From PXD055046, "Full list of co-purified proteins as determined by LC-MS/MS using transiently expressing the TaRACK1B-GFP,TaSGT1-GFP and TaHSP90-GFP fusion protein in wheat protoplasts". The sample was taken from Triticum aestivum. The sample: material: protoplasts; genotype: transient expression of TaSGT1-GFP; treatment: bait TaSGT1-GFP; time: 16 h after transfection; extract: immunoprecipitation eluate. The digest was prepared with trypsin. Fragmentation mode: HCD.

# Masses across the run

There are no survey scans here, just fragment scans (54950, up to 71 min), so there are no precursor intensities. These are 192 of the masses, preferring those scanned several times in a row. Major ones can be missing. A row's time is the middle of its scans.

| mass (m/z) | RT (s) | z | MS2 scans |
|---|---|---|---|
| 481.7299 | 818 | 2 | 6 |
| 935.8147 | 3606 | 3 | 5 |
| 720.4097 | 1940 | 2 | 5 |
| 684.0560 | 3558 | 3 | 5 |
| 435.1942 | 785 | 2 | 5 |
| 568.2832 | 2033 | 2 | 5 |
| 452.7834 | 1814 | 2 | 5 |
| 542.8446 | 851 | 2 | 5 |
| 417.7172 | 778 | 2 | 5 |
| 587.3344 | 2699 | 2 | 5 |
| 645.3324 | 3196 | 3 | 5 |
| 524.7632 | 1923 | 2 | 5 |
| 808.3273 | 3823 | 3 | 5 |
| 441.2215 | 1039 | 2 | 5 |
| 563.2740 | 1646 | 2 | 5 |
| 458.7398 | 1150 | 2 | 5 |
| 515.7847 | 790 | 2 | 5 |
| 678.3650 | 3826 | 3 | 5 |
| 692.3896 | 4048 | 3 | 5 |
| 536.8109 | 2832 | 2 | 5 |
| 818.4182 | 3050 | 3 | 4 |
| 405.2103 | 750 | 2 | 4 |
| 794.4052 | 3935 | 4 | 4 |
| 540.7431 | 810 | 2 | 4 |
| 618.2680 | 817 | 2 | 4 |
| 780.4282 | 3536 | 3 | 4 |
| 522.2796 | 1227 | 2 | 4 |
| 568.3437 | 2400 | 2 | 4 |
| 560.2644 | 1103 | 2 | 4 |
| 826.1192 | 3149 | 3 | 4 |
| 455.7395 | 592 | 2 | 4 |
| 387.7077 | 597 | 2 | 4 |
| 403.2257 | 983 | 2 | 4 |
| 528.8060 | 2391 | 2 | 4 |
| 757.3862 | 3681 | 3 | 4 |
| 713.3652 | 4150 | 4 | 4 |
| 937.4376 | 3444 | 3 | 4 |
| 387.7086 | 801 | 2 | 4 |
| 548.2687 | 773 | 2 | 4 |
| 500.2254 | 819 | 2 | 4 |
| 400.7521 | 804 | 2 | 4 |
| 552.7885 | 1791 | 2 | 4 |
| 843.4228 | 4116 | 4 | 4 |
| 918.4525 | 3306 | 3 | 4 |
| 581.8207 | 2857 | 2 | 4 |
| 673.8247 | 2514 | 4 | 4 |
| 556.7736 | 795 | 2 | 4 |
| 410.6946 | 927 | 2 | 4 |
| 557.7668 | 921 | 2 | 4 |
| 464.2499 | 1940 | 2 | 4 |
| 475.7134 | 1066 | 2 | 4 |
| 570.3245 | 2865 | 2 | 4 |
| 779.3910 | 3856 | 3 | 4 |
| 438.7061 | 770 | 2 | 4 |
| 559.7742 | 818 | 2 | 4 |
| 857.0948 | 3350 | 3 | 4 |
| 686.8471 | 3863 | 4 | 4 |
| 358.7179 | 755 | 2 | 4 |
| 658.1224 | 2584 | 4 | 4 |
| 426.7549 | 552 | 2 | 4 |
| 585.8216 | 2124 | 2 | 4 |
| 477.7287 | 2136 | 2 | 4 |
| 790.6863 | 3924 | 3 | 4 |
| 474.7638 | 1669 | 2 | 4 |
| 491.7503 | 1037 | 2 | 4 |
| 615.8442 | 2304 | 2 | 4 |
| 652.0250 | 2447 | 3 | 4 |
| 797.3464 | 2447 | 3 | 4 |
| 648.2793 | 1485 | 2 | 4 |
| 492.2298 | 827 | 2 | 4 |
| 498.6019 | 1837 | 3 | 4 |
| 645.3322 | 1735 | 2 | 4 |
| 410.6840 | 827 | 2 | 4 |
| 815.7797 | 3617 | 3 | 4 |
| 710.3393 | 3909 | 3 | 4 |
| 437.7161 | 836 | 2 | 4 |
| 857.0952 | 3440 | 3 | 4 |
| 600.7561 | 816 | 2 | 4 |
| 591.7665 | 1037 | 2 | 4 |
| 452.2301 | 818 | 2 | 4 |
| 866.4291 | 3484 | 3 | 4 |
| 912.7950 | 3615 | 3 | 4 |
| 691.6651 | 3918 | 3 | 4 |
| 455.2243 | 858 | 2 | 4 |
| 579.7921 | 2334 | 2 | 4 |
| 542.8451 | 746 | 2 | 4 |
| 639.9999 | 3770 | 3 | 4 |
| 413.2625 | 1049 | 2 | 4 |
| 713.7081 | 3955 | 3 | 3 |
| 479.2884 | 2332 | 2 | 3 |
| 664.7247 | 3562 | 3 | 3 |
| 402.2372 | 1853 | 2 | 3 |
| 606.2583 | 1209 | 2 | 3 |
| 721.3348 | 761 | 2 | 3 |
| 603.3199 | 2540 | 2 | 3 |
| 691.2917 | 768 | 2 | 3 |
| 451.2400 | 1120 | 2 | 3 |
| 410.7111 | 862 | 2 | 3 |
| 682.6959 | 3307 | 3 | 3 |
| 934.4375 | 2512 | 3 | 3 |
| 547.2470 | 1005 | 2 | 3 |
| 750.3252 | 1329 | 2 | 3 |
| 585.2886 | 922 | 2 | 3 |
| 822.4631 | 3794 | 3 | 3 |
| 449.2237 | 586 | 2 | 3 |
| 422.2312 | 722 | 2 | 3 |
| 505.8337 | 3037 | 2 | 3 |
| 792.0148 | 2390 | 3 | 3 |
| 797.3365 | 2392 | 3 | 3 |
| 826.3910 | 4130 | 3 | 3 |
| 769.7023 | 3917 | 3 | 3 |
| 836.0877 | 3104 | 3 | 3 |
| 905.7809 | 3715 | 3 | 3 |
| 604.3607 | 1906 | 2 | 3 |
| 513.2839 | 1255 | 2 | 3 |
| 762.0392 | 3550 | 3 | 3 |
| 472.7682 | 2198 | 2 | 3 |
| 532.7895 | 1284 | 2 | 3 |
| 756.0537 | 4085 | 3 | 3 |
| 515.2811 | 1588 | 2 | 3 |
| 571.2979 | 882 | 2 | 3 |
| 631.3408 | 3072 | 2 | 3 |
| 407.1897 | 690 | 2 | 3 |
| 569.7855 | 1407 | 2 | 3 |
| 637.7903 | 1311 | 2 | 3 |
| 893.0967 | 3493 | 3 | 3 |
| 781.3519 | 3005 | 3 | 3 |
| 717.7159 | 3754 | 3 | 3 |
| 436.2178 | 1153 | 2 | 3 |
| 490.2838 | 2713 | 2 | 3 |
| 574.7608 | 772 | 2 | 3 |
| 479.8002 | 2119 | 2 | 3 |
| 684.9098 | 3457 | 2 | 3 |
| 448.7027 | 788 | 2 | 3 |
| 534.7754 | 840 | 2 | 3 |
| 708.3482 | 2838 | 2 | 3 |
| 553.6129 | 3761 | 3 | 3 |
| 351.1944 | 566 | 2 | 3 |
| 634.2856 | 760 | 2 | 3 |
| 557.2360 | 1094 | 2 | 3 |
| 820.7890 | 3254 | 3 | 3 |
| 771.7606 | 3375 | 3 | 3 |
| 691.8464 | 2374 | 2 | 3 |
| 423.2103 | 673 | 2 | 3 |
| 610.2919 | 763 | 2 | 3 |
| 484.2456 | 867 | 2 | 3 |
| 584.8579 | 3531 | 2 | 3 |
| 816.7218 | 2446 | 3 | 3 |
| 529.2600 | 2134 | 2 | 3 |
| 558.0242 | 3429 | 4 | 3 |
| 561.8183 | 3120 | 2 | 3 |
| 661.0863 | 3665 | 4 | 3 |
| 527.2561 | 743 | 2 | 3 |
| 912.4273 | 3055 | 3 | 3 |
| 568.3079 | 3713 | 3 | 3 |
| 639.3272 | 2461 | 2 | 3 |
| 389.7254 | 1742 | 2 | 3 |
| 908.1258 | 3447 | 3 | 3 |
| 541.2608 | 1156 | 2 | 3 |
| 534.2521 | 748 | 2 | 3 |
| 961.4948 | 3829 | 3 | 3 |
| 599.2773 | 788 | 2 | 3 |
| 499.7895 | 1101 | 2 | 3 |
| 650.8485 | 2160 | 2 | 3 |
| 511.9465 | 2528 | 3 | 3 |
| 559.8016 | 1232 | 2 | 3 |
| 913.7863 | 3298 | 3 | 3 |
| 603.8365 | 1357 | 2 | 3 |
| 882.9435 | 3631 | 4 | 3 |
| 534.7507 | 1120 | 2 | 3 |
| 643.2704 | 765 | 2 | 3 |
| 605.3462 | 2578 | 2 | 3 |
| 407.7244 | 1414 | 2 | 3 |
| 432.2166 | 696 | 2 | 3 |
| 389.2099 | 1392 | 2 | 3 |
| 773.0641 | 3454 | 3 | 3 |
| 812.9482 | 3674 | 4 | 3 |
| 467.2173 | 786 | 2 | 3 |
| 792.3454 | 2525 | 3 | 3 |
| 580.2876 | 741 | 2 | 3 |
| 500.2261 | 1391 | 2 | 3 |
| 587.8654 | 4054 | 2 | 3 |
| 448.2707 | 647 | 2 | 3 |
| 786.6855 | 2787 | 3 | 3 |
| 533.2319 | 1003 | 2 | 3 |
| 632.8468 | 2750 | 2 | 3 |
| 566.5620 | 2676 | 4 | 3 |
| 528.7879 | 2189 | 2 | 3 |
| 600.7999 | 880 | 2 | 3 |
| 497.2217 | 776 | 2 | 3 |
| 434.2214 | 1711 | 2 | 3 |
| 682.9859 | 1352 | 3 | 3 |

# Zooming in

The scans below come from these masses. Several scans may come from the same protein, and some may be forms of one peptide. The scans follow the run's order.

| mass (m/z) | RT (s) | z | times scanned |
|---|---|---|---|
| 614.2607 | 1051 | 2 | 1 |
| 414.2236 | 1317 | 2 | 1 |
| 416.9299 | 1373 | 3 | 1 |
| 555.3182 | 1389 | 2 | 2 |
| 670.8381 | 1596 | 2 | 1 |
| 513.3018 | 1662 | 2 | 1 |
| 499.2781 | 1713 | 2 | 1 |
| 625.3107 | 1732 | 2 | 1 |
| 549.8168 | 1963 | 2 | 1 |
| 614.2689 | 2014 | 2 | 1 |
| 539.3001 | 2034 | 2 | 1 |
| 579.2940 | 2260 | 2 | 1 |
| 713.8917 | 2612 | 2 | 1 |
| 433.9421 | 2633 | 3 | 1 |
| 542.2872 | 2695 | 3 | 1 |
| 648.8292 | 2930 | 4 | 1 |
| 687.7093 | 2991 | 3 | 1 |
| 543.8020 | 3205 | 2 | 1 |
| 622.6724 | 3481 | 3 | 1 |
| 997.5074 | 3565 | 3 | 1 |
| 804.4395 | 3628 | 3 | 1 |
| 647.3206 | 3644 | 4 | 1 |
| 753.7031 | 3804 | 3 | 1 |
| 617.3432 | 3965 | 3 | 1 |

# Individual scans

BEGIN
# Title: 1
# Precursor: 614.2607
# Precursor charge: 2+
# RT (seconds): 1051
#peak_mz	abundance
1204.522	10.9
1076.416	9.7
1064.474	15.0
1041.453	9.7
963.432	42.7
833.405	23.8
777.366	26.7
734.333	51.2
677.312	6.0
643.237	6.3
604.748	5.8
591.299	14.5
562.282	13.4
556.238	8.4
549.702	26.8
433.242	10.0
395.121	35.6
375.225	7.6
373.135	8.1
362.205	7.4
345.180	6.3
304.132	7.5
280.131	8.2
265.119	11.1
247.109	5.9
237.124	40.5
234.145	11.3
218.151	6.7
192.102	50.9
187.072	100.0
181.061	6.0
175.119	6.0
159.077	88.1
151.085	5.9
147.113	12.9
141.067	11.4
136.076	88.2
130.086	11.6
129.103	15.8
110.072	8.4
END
Peptide matches: not identified

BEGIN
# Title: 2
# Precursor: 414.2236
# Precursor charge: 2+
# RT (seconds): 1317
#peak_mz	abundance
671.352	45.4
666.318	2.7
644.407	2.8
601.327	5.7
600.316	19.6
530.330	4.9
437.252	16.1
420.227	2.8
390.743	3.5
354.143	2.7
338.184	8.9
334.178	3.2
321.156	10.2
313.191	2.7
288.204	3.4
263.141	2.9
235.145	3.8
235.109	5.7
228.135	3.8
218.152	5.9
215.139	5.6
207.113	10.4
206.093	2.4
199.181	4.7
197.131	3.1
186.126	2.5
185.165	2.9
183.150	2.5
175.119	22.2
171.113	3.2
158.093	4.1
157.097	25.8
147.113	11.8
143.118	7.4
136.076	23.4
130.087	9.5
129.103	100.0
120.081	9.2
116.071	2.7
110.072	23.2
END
Peptide matches:
  GVAYVYR [almost certain, 98%]
From: fructan beta-(2,1)-fructosidase (CFC21_017313, A0A9R1J2J8)
Marked peaks: y1 +R at 175.119; y2 +Y at 338.184; y3 +V at 437.252; y4 +Y at 600.316; y5 +A at 671.352; b2 +GV at 157.097; b3 +A at 228.135; y1-NH3 at 158.093; y2-NH3 at 321.156; y3-NH3 at 420.227; a2 at 129.103; VA-CO internal at 143.118; VA internal at 171.113; AY-CO internal at 207.113; AY internal at 235.109; YV-CO internal at 235.145; YV internal at 263.141; VAY internal at 334.178; imm(Y) at 136.076

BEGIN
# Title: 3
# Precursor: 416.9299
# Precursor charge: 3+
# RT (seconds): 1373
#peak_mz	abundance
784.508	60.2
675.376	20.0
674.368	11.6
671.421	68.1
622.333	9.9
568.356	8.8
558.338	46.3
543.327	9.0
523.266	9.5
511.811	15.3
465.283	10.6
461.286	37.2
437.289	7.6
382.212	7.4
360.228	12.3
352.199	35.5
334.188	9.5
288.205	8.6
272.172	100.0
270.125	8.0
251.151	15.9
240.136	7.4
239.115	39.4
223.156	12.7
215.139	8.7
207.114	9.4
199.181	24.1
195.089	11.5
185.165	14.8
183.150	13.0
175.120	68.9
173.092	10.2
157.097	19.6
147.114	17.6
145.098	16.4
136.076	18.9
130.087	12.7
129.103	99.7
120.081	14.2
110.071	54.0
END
Peptide matches:
  ILTHLISARPK [almost certain, 99%]
From: V-type proton ATPase subunit H (LOC123188338, A0A3B6AWR9)
Marked peaks: y1 +K at 147.114; y5 at 558.338; y6 +I at 671.421; y7 +L at 784.508; y8++ +H at 461.286; y9++ +T at 511.811; y10++ +L at 568.356; b4 at 465.283; y1-H2O at 129.103; y1-NH3 at 130.087; b10-NH3++ at 543.327; a2 at 199.181; a4 at 437.289; LTH-H2O internal at 334.188; LTH internal at 352.199; imm(H) at 110.071

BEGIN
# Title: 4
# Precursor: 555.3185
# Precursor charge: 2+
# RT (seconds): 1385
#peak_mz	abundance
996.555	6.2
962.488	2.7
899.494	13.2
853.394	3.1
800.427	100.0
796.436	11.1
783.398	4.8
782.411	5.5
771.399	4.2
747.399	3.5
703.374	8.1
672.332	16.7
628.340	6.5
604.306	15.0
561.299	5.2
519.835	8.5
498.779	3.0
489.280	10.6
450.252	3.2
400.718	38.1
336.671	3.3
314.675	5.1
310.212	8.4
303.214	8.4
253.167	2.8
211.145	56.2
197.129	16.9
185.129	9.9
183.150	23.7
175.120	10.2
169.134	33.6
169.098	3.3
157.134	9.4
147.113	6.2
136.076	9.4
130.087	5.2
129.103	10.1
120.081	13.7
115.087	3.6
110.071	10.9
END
Peptide matches:
  LPVPVDADRK [almost certain, 99%]
From: Cupin type-1 domain-containing protein (CFC21_010130, A0A9R1DJS7)
Marked peaks: y1 +K at 147.113; y2 +R at 303.214; y4 +AD at 489.280; y5 +D at 604.306; y6 +V at 703.374; y7 +P at 800.427; y7++ at 400.718; y8 +V at 899.494; y8++ at 450.252; y9 +P at 996.555; y9++ at 498.779; b2 +LP at 211.145; b3 +V at 310.212; y1-H2O at 129.103; y1-NH3 at 130.087; y7-H2O at 782.411; y7-NH3 at 783.398; a2 at 183.150; PV-CO internal at 169.134; PV internal at 197.129

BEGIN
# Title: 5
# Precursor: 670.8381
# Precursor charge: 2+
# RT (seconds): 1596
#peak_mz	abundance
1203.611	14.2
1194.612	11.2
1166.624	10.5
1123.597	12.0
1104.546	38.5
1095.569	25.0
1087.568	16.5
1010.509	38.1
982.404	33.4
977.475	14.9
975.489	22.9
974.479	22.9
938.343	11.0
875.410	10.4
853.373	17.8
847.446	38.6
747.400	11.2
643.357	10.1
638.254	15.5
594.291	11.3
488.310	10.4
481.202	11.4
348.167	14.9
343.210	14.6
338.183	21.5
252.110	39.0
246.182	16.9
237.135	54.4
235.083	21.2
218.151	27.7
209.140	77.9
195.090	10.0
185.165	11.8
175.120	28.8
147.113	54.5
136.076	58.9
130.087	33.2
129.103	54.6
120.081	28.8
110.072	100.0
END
Peptide matches:
  HVEDISGDELVK [almost certain, 99%]
From: polyribonucleotide nucleotidyltransferase (CAMPLR22A2D_LOCUS2420, A0A9R1JFQ5)
Marked peaks: y1 +K at 147.113; y2 +V at 246.182; y4 +EL at 488.310; y7 +SGD at 747.400; y9 +DI at 975.489; y10 +E at 1104.546; y11 +V at 1203.611; b2 +HV at 237.135; b4 +ED at 481.202; b5 +I at 594.291; b8 +SGD at 853.373; b9 +E at 982.404; y1-H2O at 129.103; y1-NH3 at 130.087; b3-H2O at 348.167; a2 at 209.140; a3 at 338.183; imm(H) at 110.072
Apparently also in the isolation window: RATVNTFGYIAK, 2+, precursor 670.87. Ions: y2 at 218.151; b6 at 643.357; b8 at 847.446; b9 at 1010.509; b10 at 1123.597

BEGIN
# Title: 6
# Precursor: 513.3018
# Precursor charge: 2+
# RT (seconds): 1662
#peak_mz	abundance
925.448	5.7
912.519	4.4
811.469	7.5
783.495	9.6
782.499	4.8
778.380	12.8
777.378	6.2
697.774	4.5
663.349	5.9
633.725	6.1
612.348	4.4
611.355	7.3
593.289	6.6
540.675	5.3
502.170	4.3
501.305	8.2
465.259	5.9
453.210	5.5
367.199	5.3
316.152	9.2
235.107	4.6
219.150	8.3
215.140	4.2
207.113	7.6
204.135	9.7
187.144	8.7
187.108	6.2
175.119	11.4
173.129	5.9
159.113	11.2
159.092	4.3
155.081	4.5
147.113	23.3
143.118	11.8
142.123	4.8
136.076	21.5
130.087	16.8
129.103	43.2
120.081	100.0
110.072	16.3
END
Peptide matches:
  LTSIHDVLK [almost certain, 99%]
From: V-type proton ATPase subunit H (LOC123188338, A0A3B6AWR9)
Marked peaks: y1 +K at 147.113; y5 at 611.355; y7 +SI at 811.469; y8 +T at 912.519; b2 +LT at 215.140; y1-H2O at 129.103; y1-NH3 at 130.087; a2 at 187.144; imm(H) at 110.072

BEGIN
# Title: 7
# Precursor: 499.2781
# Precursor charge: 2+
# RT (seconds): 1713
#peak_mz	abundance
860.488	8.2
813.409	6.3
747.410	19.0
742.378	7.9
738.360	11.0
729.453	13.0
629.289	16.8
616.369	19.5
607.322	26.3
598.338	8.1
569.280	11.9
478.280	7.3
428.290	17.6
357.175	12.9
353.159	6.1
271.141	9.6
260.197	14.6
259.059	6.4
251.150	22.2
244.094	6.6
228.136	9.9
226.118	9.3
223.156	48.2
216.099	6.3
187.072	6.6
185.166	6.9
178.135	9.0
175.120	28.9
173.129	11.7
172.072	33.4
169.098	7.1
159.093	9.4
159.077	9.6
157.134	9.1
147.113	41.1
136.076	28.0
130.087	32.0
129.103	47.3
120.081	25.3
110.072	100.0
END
Peptide matches:
  HILNEMLK [almost certain, 99%]
From: polyribonucleotide nucleotidyltransferase (CAMPLR22A2D_LOCUS2420, A0A9R1JFQ5)
Marked peaks: y1 +K at 147.113; y2 +L at 260.197; y6 at 747.410; y7 +I at 860.488; b2 +HI at 251.150; b4 +LN at 478.280; b5 +E at 607.322; b6 +M at 738.360; y1-H2O at 129.103; y1-NH3 at 130.087; a2 at 223.156; NE-CO internal at 216.099; LN internal at 228.136; NE internal at 244.094; LNE internal at 357.175; imm(H) at 110.072

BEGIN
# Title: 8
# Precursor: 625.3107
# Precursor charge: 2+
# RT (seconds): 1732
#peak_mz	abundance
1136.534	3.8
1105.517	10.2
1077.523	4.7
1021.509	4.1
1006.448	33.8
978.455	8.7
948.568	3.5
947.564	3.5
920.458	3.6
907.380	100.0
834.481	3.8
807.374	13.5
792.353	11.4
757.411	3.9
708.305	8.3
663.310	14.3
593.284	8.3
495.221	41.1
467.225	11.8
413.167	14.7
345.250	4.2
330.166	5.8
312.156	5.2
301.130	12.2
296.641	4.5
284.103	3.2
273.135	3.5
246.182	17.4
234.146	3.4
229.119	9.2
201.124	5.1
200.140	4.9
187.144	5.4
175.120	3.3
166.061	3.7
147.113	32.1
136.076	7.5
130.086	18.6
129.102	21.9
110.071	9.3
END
Peptide matches:
  IDTLVDTEESK [almost certain, 99%]
From: polyribonucleotide nucleotidyltransferase (CAMPLR22A2D_LOCUS2420, A0A9R1JFQ5)
Marked peaks: y1 +K at 147.113; y2 +S at 234.146; y5 +TEE at 593.284; y6 +D at 708.305; y7 +V at 807.374; y8 +L at 920.458; y9 +T at 1021.509; y10 +D at 1136.534; b2 +ID at 229.119; b3 +T at 330.166; y1-H2O at 129.102; y1-NH3 at 130.086; b3-H2O at 312.156; a2 at 201.124

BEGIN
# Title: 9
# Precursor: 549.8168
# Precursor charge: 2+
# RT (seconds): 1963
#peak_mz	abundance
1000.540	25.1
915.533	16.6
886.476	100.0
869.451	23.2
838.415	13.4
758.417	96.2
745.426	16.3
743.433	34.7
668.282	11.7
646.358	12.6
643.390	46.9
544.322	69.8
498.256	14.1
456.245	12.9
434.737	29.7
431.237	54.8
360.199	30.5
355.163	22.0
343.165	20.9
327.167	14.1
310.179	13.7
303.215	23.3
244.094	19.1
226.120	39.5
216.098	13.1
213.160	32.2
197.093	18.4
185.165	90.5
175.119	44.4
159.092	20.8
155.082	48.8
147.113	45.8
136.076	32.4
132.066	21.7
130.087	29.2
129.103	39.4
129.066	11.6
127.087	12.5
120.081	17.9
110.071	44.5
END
Peptide matches:
  VLQDVLAGQR [almost certain, 99%]
From: anthranilate phosphoribosyltransferase (LOC123105773, A0A3B6KQI5)
Marked peaks: y1 +R at 175.119; y3 +GQ at 360.199; y4 +A at 431.237; y5 +L at 544.322; y6 +V at 643.390; y7 +D at 758.417; y8 +Q at 886.476; b2 +VL at 213.160; b4 +QD at 456.245; y8-NH3 at 869.451; y8-H2O++ at 434.737; a2 at 185.165; AG internal at 129.066; QD-CO internal at 216.098; QD internal at 244.094; QDV internal at 343.165

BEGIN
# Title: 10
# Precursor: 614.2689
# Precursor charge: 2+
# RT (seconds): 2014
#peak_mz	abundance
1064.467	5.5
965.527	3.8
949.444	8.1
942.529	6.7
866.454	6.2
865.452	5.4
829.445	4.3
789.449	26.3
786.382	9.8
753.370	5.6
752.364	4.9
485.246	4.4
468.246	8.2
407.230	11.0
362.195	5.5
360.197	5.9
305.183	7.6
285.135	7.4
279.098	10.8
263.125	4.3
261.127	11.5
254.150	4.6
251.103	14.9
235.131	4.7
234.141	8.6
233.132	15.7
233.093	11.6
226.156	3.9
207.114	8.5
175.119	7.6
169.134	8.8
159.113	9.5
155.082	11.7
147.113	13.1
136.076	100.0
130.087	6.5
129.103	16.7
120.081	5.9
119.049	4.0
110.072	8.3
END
Peptide matches:
  YDYGNFYASK [almost certain, 99%]
From: fructan beta-(2,1)-fructosidase (CFC21_017313, A0A9R1J2J8)
Marked peaks: y1 +K at 147.113; y3 +AS at 305.183; y4 +Y at 468.246; y7 +GNF at 786.382; y8 +Y at 949.444; y9 +D at 1064.467; b2 +YD at 279.098; y1-H2O at 129.103; y1-NH3 at 130.087; a2 at 251.103; imm(F) at 120.081; imm(Y) at 136.076

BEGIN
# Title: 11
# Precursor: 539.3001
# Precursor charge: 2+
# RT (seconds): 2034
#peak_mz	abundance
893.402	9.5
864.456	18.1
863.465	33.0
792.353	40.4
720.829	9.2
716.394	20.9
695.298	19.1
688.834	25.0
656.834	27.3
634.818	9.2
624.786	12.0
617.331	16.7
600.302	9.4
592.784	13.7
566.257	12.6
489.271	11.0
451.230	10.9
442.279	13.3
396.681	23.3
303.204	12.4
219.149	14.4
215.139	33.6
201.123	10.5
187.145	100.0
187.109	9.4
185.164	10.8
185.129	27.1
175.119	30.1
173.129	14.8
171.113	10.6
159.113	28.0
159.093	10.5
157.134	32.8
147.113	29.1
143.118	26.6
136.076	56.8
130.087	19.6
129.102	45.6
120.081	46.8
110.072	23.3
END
Peptide matches:
  TLFVQADGVK [almost certain, 99%]
From: V-type proton ATPase subunit H (LOC123188338, A0A3B6AWR9)
Marked peaks: y1 +K at 147.113; y3 +GV at 303.204; y5 +AD at 489.271; y6 +Q at 617.331; y7 +V at 716.394; y8 +F at 863.465; b2 +TL at 215.139; y1-H2O at 129.102; y1-NH3 at 130.087; y6-NH3 at 600.302; a2 at 187.145; imm(F) at 120.081

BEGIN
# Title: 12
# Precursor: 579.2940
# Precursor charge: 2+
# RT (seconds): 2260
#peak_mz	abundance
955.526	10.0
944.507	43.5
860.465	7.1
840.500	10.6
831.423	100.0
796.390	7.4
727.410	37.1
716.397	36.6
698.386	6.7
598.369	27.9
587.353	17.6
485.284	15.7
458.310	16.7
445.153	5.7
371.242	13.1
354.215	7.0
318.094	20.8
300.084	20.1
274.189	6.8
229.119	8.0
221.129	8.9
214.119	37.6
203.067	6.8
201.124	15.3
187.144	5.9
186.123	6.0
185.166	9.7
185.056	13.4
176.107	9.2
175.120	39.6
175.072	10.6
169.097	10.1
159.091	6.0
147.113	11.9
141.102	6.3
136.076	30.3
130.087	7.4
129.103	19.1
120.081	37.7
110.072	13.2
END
Peptide matches:
  DSDLEINPVR [almost certain, 99%]
From: Tr-type G domain-containing protein (A0A3B6FQS1)
Marked peaks: y1 +R at 175.120; y2 +V at 274.189; y3 +P at 371.242; y4 +N at 485.284; y5 +I at 598.369; y6 +E at 727.410; y7 +L at 840.500; y8 +D at 955.526; b2 +DS at 203.067; b3 +D at 318.094; y3-NH3 at 354.215; b2-H2O at 185.056; b3-H2O at 300.084; a2 at 175.072
Apparently also in the isolation window: GGVIDEEALVR, 2+, precursor 579.31. Ions: b3 at 214.119; y4 at 458.310; y5 at 587.353; y6 at 716.397; y7 at 831.423; y8 at 944.507

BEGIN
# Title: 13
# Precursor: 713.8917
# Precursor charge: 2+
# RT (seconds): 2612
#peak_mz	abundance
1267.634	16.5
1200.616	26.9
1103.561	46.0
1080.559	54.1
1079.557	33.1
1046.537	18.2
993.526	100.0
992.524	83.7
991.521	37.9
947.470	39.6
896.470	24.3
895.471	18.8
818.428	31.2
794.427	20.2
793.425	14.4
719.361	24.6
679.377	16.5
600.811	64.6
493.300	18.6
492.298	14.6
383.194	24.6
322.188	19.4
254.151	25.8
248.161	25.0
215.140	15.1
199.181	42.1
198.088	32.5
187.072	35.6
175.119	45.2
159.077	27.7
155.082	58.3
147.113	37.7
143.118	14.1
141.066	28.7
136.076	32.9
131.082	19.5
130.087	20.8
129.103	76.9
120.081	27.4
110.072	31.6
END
Peptide matches:
  LLPGVEVNDEITK [almost certain, 99%]
From: Bet v I/Major latex protein domain-containing protein (A0A3B6JIY9)
Marked peaks: y1 +K at 147.113; y2 +T at 248.161; y6 at 719.361; y7 +V at 818.428; y8 +E at 947.470; y9 +V at 1046.537; y10 +G at 1103.561; y11 +P at 1200.616; y11++ at 600.811; y1-H2O at 129.103; y1-NH3 at 130.087; a2 at 199.181; PGV internal at 254.151; PGVE internal at 383.194

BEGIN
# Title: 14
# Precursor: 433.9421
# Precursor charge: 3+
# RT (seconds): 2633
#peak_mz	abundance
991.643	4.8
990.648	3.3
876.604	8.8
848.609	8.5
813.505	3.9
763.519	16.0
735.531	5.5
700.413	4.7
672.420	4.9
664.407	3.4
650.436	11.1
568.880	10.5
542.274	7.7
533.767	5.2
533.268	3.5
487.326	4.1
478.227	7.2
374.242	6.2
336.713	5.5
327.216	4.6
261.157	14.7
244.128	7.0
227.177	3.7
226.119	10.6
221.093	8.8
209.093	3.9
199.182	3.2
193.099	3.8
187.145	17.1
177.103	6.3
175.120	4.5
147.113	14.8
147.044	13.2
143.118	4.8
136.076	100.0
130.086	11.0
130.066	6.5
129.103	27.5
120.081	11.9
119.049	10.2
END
Peptide matches:
  YGLRPILLLNK [almost certain, 99%]
From: Tr-type G domain-containing protein (A0A3B6FQS1)
Marked peaks: y1 +K at 147.113; y2 +N at 261.157; y3 +L at 374.242; y4 +L at 487.326; y10++ at 568.880; b2 +YG at 221.093; b6 at 700.413; b7 +L at 813.505; y1-H2O at 129.103; y1-NH3 at 130.086; y2-NH3 at 244.128; a2 at 193.099; a6 at 672.420; IL-CO internal at 199.182; IL internal at 227.177; GLR internal at 327.216; imm(Y) at 136.076

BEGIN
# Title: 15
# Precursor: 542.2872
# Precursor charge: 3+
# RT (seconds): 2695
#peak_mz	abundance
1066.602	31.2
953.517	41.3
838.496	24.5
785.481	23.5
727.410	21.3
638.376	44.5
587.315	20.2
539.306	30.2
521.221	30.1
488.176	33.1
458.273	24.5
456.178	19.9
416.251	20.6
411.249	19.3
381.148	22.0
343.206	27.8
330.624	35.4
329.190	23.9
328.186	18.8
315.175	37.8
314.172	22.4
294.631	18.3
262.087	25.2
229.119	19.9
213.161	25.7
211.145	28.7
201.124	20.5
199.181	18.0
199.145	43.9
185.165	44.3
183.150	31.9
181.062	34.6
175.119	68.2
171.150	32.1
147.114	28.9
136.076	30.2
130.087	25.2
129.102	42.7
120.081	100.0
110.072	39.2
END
Peptide matches:
  NM(+15.99)SPLLDSIVQHVR [almost certain, 99%]
From: Tr-type G domain-containing protein (A0A3B6FQS1)
Marked peaks: y1 +R at 175.119; y3 +HV at 411.249; y4 +Q at 539.306; y5 +V at 638.376; y7 +SI at 838.496; y8 +D at 953.517; y9 +L at 1066.602; b2 +NM(+15.99) at 262.087; imm(H) at 110.072

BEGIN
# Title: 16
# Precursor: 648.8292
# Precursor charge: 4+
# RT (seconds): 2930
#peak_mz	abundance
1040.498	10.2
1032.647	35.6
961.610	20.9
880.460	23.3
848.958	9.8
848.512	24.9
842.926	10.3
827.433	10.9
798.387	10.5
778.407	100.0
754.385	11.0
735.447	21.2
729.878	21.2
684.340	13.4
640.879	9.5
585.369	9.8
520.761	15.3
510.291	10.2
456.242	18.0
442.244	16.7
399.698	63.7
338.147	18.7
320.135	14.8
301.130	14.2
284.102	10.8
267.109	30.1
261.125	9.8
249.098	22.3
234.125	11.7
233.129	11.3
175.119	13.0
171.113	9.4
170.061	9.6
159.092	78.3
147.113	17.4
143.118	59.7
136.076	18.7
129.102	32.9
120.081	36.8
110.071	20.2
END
Peptide matches:
  GIWNFTNPGVVSHNEILEM(+15.99)YKK [about even, 60%]
  something unlisted [about even, 40%]
Marked peaks: y1 +K at 147.113; y6 at 827.433; y15++ at 880.460; b2 +GI at 171.113; y1-H2O at 129.102; a2 at 143.118; imm(H) at 110.071; imm(F) at 120.081; imm(Y) at 136.076; imm(W) at 159.092

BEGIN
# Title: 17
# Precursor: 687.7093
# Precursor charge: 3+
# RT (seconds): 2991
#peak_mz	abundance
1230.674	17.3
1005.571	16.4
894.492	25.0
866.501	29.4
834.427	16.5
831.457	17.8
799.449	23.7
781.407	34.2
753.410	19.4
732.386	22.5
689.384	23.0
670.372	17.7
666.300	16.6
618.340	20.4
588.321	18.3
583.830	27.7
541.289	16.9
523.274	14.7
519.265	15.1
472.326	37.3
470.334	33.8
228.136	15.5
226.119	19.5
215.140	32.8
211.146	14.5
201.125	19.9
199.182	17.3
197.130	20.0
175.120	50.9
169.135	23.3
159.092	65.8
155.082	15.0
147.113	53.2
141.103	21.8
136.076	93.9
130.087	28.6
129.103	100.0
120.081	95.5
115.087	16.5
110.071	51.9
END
Peptide matches:
  VHAPNVNVPQSSDFVPLLK [highly likely, 90%]
From: Structural maintenance of chromosomes protein (LOC123070277, A0A3B5Y757)
Marked peaks: y1 +K at 147.113; y4 +PLL at 470.334; y9 at 1005.571; y11 +PQ at 1230.674; b5 at 519.265; b6 +V at 618.340; b7 +N at 732.386; b8 +V at 831.457; y1-H2O at 129.103; y1-NH3 at 130.087; imm(H) at 110.071; imm(F) at 120.081

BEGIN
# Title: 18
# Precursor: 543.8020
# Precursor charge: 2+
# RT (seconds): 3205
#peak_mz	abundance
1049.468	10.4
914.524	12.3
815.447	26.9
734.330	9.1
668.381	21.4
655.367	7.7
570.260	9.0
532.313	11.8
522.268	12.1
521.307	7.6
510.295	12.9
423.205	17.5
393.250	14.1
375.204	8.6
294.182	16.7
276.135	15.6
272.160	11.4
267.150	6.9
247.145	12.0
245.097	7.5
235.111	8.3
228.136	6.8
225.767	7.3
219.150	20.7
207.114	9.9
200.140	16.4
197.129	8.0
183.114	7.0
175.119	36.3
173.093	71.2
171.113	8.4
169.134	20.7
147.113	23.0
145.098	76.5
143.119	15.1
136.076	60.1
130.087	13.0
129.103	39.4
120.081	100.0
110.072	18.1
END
Peptide matches:
  TAVFFQVFK [almost certain, 99%]
From: fructan beta-(2,1)-fructosidase (CFC21_017313, A0A9R1J2J8)
Marked peaks: y1 +K at 147.113; y2 +F at 294.182; y3 +V at 393.250; y4 +Q at 521.307; y5 +F at 668.381; y6 +F at 815.447; y7 +V at 914.524; b2 +TA at 173.093; b3 +V at 272.160; y1-H2O at 129.103; y1-NH3 at 130.087; a2 at 145.098; AV-CO internal at 143.119; AV internal at 171.113; QV-CO internal at 200.140; VF-CO internal at 219.150; QV internal at 228.136; VF internal at 247.145; FQ internal at 276.135; FQV internal at 375.204; FFQ internal at 423.205; imm(F) at 120.081

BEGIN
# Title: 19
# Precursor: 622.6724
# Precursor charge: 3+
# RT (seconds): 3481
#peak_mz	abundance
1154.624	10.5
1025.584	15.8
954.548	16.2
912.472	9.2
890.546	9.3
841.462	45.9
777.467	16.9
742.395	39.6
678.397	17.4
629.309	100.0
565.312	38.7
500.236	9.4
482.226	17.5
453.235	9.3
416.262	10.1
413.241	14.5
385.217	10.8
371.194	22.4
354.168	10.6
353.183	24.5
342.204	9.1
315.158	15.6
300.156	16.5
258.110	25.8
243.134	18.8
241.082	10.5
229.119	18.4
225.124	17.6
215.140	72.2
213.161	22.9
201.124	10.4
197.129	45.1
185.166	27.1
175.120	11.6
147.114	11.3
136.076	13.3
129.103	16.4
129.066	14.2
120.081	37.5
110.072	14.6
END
Peptide matches:
  EIQELVEAIVLPM(+15.99)THK [almost certain, 99%]
From: AAA+ ATPase domain-containing protein (LOC123071950, A0A077RXS4)
Marked peaks: y1 +K at 147.114; y3 +TH at 385.217; y5 +PM(+15.99) at 629.309; y5++ at 315.158; y6 +L at 742.395; y7 +V at 841.462; y8 +I at 954.548; y9 +A at 1025.584; y10 +E at 1154.624; b2 +EI at 243.134; b3 +Q at 371.194; b4 +E at 500.236; b8 at 912.472; y1-H2O at 129.103; y5-CH4SO at 565.312; y6-CH4SO at 678.397; y7-CH4SO at 777.467; y8-CH4SO at 890.546; b2-H2O at 225.124; b3-H2O at 353.183; b3-NH3 at 354.168; b4-H2O at 482.226; a2 at 215.140; LV-CO internal at 185.166; VE-CO internal at 201.124; LV internal at 213.161; VE internal at 229.119; QE internal at 258.110; VEA internal at 300.156; ELV internal at 342.204; LVEA internal at 413.241; imm(H) at 110.072

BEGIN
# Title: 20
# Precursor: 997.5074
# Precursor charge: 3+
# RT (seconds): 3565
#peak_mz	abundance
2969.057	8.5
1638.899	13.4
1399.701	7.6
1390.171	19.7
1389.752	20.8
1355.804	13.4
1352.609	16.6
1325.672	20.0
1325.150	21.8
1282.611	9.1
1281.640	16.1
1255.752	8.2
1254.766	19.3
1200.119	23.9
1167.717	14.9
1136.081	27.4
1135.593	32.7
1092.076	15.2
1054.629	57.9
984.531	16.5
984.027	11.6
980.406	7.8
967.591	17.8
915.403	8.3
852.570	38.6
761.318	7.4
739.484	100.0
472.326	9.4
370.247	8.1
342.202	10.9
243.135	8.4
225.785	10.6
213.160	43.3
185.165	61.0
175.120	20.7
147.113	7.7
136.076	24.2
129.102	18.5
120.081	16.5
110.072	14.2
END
Peptide matches:
  VLESYESSEGRDPGETSLSDLPAVLALR [almost certain, 99%]
From: Ubiquitin-like 1-activating enzyme E1A (LOC123164518, A0A3B6TMQ2)
Marked peaks: y1 +R at 175.120; y4 +LAL at 472.326; y7 +PAV at 739.484; y7++ at 370.247; y8 +L at 852.570; y9 +D at 967.591; y10 +S at 1054.629; y11 +L at 1167.717; y12 +S at 1254.766; y13 +T at 1355.804; y16 +PGE at 1638.899; y19++ +GRD at 984.027; y21++ +SE at 1092.076; y22++ +S at 1135.593; y23++ +E at 1200.119; y24++ +Y at 1281.640; y25++ +S at 1325.150; b2 +VL at 213.160; b3 +E at 342.202; b12 at 1352.609; b27-H2O++ at 1399.701; a2 at 185.165; LE internal at 243.135; imm(Y) at 136.076; y19++ isotope at 984.531

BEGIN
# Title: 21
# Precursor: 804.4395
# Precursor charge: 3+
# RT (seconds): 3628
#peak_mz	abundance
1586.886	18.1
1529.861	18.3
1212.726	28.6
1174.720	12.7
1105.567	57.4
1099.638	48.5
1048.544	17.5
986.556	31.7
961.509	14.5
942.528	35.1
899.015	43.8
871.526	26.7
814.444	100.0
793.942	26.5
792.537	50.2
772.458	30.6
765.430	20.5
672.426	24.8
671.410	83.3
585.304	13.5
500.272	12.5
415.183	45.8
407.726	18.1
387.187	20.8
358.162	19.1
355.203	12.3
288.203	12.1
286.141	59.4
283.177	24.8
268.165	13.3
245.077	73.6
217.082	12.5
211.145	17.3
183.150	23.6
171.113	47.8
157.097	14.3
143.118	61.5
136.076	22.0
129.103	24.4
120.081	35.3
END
Peptide matches:
  GLDEISPLGPGYILDVTPGKIEK [almost certain, 99%]
From: anthranilate phosphoribosyltransferase (LOC123105773, A0A3B6KQI5)
Marked peaks: y6 at 671.410; y7 +T at 772.458; y8 +V at 871.526; y9 +D at 986.556; y10 +L at 1099.638; y11 +I at 1212.726; y14 +PGY at 1529.861; y14++ at 765.430; y15 +G at 1586.886; y15++ at 793.942; y17++ +PL at 899.015; y18++ +S at 942.528; b2 +GL at 171.113; b3 +D at 286.141; b4 +E at 415.183; y1-H2O at 129.103; b10-H2O at 961.509; a2 at 143.118; a4 at 387.187; PL-CO internal at 183.150; PL internal at 211.145; DE-CO internal at 217.082; DE internal at 245.077; PLG internal at 268.165; PGK internal at 283.177; LDE internal at 358.162; PLGPGY internal at 585.304; imm(Y) at 136.076

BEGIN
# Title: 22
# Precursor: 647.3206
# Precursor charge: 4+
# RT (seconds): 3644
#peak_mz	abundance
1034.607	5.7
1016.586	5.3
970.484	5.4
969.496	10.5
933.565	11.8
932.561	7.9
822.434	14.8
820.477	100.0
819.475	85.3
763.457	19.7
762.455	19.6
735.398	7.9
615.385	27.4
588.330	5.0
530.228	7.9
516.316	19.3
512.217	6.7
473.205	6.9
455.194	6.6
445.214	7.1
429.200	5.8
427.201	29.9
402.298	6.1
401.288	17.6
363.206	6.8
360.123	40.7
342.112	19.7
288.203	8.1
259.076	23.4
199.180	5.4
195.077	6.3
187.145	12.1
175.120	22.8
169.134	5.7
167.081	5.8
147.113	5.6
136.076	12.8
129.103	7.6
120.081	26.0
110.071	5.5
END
Peptide matches: not identified

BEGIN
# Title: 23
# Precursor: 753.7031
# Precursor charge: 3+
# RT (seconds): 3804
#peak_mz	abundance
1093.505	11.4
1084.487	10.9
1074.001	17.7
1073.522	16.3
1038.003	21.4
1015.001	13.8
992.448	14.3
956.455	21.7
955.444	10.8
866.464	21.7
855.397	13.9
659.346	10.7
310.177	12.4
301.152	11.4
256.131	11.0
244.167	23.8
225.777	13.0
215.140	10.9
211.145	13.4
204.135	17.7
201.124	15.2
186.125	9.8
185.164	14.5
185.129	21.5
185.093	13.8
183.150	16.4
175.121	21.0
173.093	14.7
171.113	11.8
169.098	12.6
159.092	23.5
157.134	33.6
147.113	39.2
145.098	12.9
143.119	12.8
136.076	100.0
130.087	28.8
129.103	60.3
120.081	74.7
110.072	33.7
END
Peptide matches: unassigned

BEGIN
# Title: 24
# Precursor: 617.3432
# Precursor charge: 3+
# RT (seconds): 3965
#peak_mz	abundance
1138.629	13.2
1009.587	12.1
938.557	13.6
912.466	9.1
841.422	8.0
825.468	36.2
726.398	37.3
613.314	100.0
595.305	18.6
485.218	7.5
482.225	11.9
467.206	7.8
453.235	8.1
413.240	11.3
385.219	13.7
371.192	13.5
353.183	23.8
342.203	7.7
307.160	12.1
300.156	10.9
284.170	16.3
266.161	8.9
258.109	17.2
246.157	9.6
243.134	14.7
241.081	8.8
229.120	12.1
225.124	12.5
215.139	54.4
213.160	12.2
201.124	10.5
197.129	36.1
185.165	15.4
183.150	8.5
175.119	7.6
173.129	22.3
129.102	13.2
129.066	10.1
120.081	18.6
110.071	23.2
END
Relative to scan 19, this peptide measures about 15.99 Da lighter. The peaks in common include that scan's b2, b3, b8 and y3. Moved by the same mass, divided by the ion's charge: scan 19's y5++ to 307.160, y6 to 726.398, y7 to 825.468, y8 to 938.557, y9 to 1009.587.
Peptide matches:
  EIQELVEAIVLPMTHK [almost certain, 99%]
From: AAA+ ATPase domain-containing protein (LOC123071950, A0A077RXS4)
Marked peaks: y2 +HK at 284.170; y3 +T at 385.219; y5++ +PM at 307.160; y6 +L at 726.398; y7 +V at 825.468; y7++ at 413.240; y8 +I at 938.557; y9 +A at 1009.587; y10 +E at 1138.629; b2 +EI at 243.134; b3 +Q at 371.192; b5 +EL at 613.314; b7 +VE at 841.422; b8 +A at 912.466; y1-H2O at 129.102; y2-H2O at 266.161; b2-H2O at 225.124; b3-H2O at 353.183; b4-H2O at 482.225; b5-H2O at 595.305; a2 at 215.139; LV-CO internal at 185.165; VE-CO internal at 201.124; LV internal at 213.160; VE internal at 229.120; QE internal at 258.109; VEA internal at 300.156; ELV internal at 342.203; PMTH internal at 467.206; imm(H) at 110.071

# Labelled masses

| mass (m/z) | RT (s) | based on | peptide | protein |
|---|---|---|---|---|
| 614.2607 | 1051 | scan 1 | not assigned | - |
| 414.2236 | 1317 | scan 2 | GVAYVYR | fructan beta-(2,1)-fructosidase (A0A9R1J2J8) |
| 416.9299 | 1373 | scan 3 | ILTHLISARPK | V-type proton ATPase subunit H (A0A3B6AWR9) |
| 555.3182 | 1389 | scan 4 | LPVPVDADRK | Cupin type-1 domain-containing protein (A0A9R1DJS7) |
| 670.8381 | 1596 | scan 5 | HVEDISGDELVK | polyribonucleotide nucleotidyltransferase (A0A9R1JFQ5) |
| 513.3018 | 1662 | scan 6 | LTSIHDVLK | V-type proton ATPase subunit H (A0A3B6AWR9) |
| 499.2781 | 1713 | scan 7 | HILNEMLK | polyribonucleotide nucleotidyltransferase (A0A9R1JFQ5) |
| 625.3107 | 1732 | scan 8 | IDTLVDTEESK | polyribonucleotide nucleotidyltransferase (A0A9R1JFQ5) |
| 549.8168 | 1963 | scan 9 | VLQDVLAGQR | anthranilate phosphoribosyltransferase (A0A3B6KQI5) |
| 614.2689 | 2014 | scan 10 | YDYGNFYASK | fructan beta-(2,1)-fructosidase (A0A9R1J2J8) |
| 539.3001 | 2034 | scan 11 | TLFVQADGVK | V-type proton ATPase subunit H (A0A3B6AWR9) |
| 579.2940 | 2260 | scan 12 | DSDLEINPVR | Tr-type G domain-containing protein (A0A3B6FQS1) |
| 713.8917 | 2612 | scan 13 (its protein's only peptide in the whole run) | LLPGVEVNDEITK | Bet v I/Major latex protein domain-containing protein (A0A3B6JIY9) (rests on one peptide) |
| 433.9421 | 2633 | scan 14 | YGLRPILLLNK | Tr-type G domain-containing protein (A0A3B6FQS1) |
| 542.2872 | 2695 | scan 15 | NM(+15.99)SPLLDSIVQHVR | Tr-type G domain-containing protein (A0A3B6FQS1) |
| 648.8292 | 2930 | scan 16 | GIWNFTNPGVVSHNEILEM(+15.99)YKK (uncertain) | - |
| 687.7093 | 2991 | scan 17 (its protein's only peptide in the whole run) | VHAPNVNVPQSSDFVPLLK | Structural maintenance of chromosomes protein (A0A3B5Y757) (rests on one peptide) |
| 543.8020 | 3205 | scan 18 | TAVFFQVFK | fructan beta-(2,1)-fructosidase (A0A9R1J2J8) |
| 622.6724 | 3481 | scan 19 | EIQELVEAIVLPM(+15.99)THK | AAA+ ATPase domain-containing protein (A0A077RXS4) |
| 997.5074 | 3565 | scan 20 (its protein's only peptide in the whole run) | VLESYESSEGRDPGETSLSDLPAVLALR | Ubiquitin-like 1-activating enzyme E1A (A0A3B6TMQ2) (rests on one peptide) |
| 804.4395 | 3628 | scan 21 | GLDEISPLGPGYILDVTPGKIEK | anthranilate phosphoribosyltransferase (A0A3B6KQI5) |
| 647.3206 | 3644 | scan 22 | not assigned | - |
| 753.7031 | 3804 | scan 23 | not assigned | - |
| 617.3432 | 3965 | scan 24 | EIQELVEAIVLPMTHK | AAA+ ATPase domain-containing protein (A0A077RXS4) |

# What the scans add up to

- Scans 2, 10 and 18: 3 peptides of fructan beta-(2,1)-fructosidase (CFC21_017313, A0A9R1J2J8). These scans cover residues 289-295, 386-395 and 541-549 of its 661 residues.
- Scans 3, 6 and 11: 3 peptides of V-type proton ATPase subunit H (LOC123188338, A0A3B6AWR9). These scans cover residues 130-140, 158-166 and 204-213 of its 455 residues.
- Scans 5, 7 and 8: 3 peptides of polyribonucleotide nucleotidyltransferase (CAMPLR22A2D_LOCUS2420, A0A9R1JFQ5). These scans cover residues 320-331, 488-498 and 662-669 of its 888 residues.
- Scans 9 and 21: 2 peptides of anthranilate phosphoribosyltransferase (LOC123105773, A0A3B6KQI5). These scans cover residues 274-296 and 325-334 of its 428 residues.
- Scans 12, 14 and 15: 3 peptides of Tr-type G domain-containing protein (A0A3B6FQS1). These scans cover residues 174-184, 244-257 and 597-606 of its 673 residues.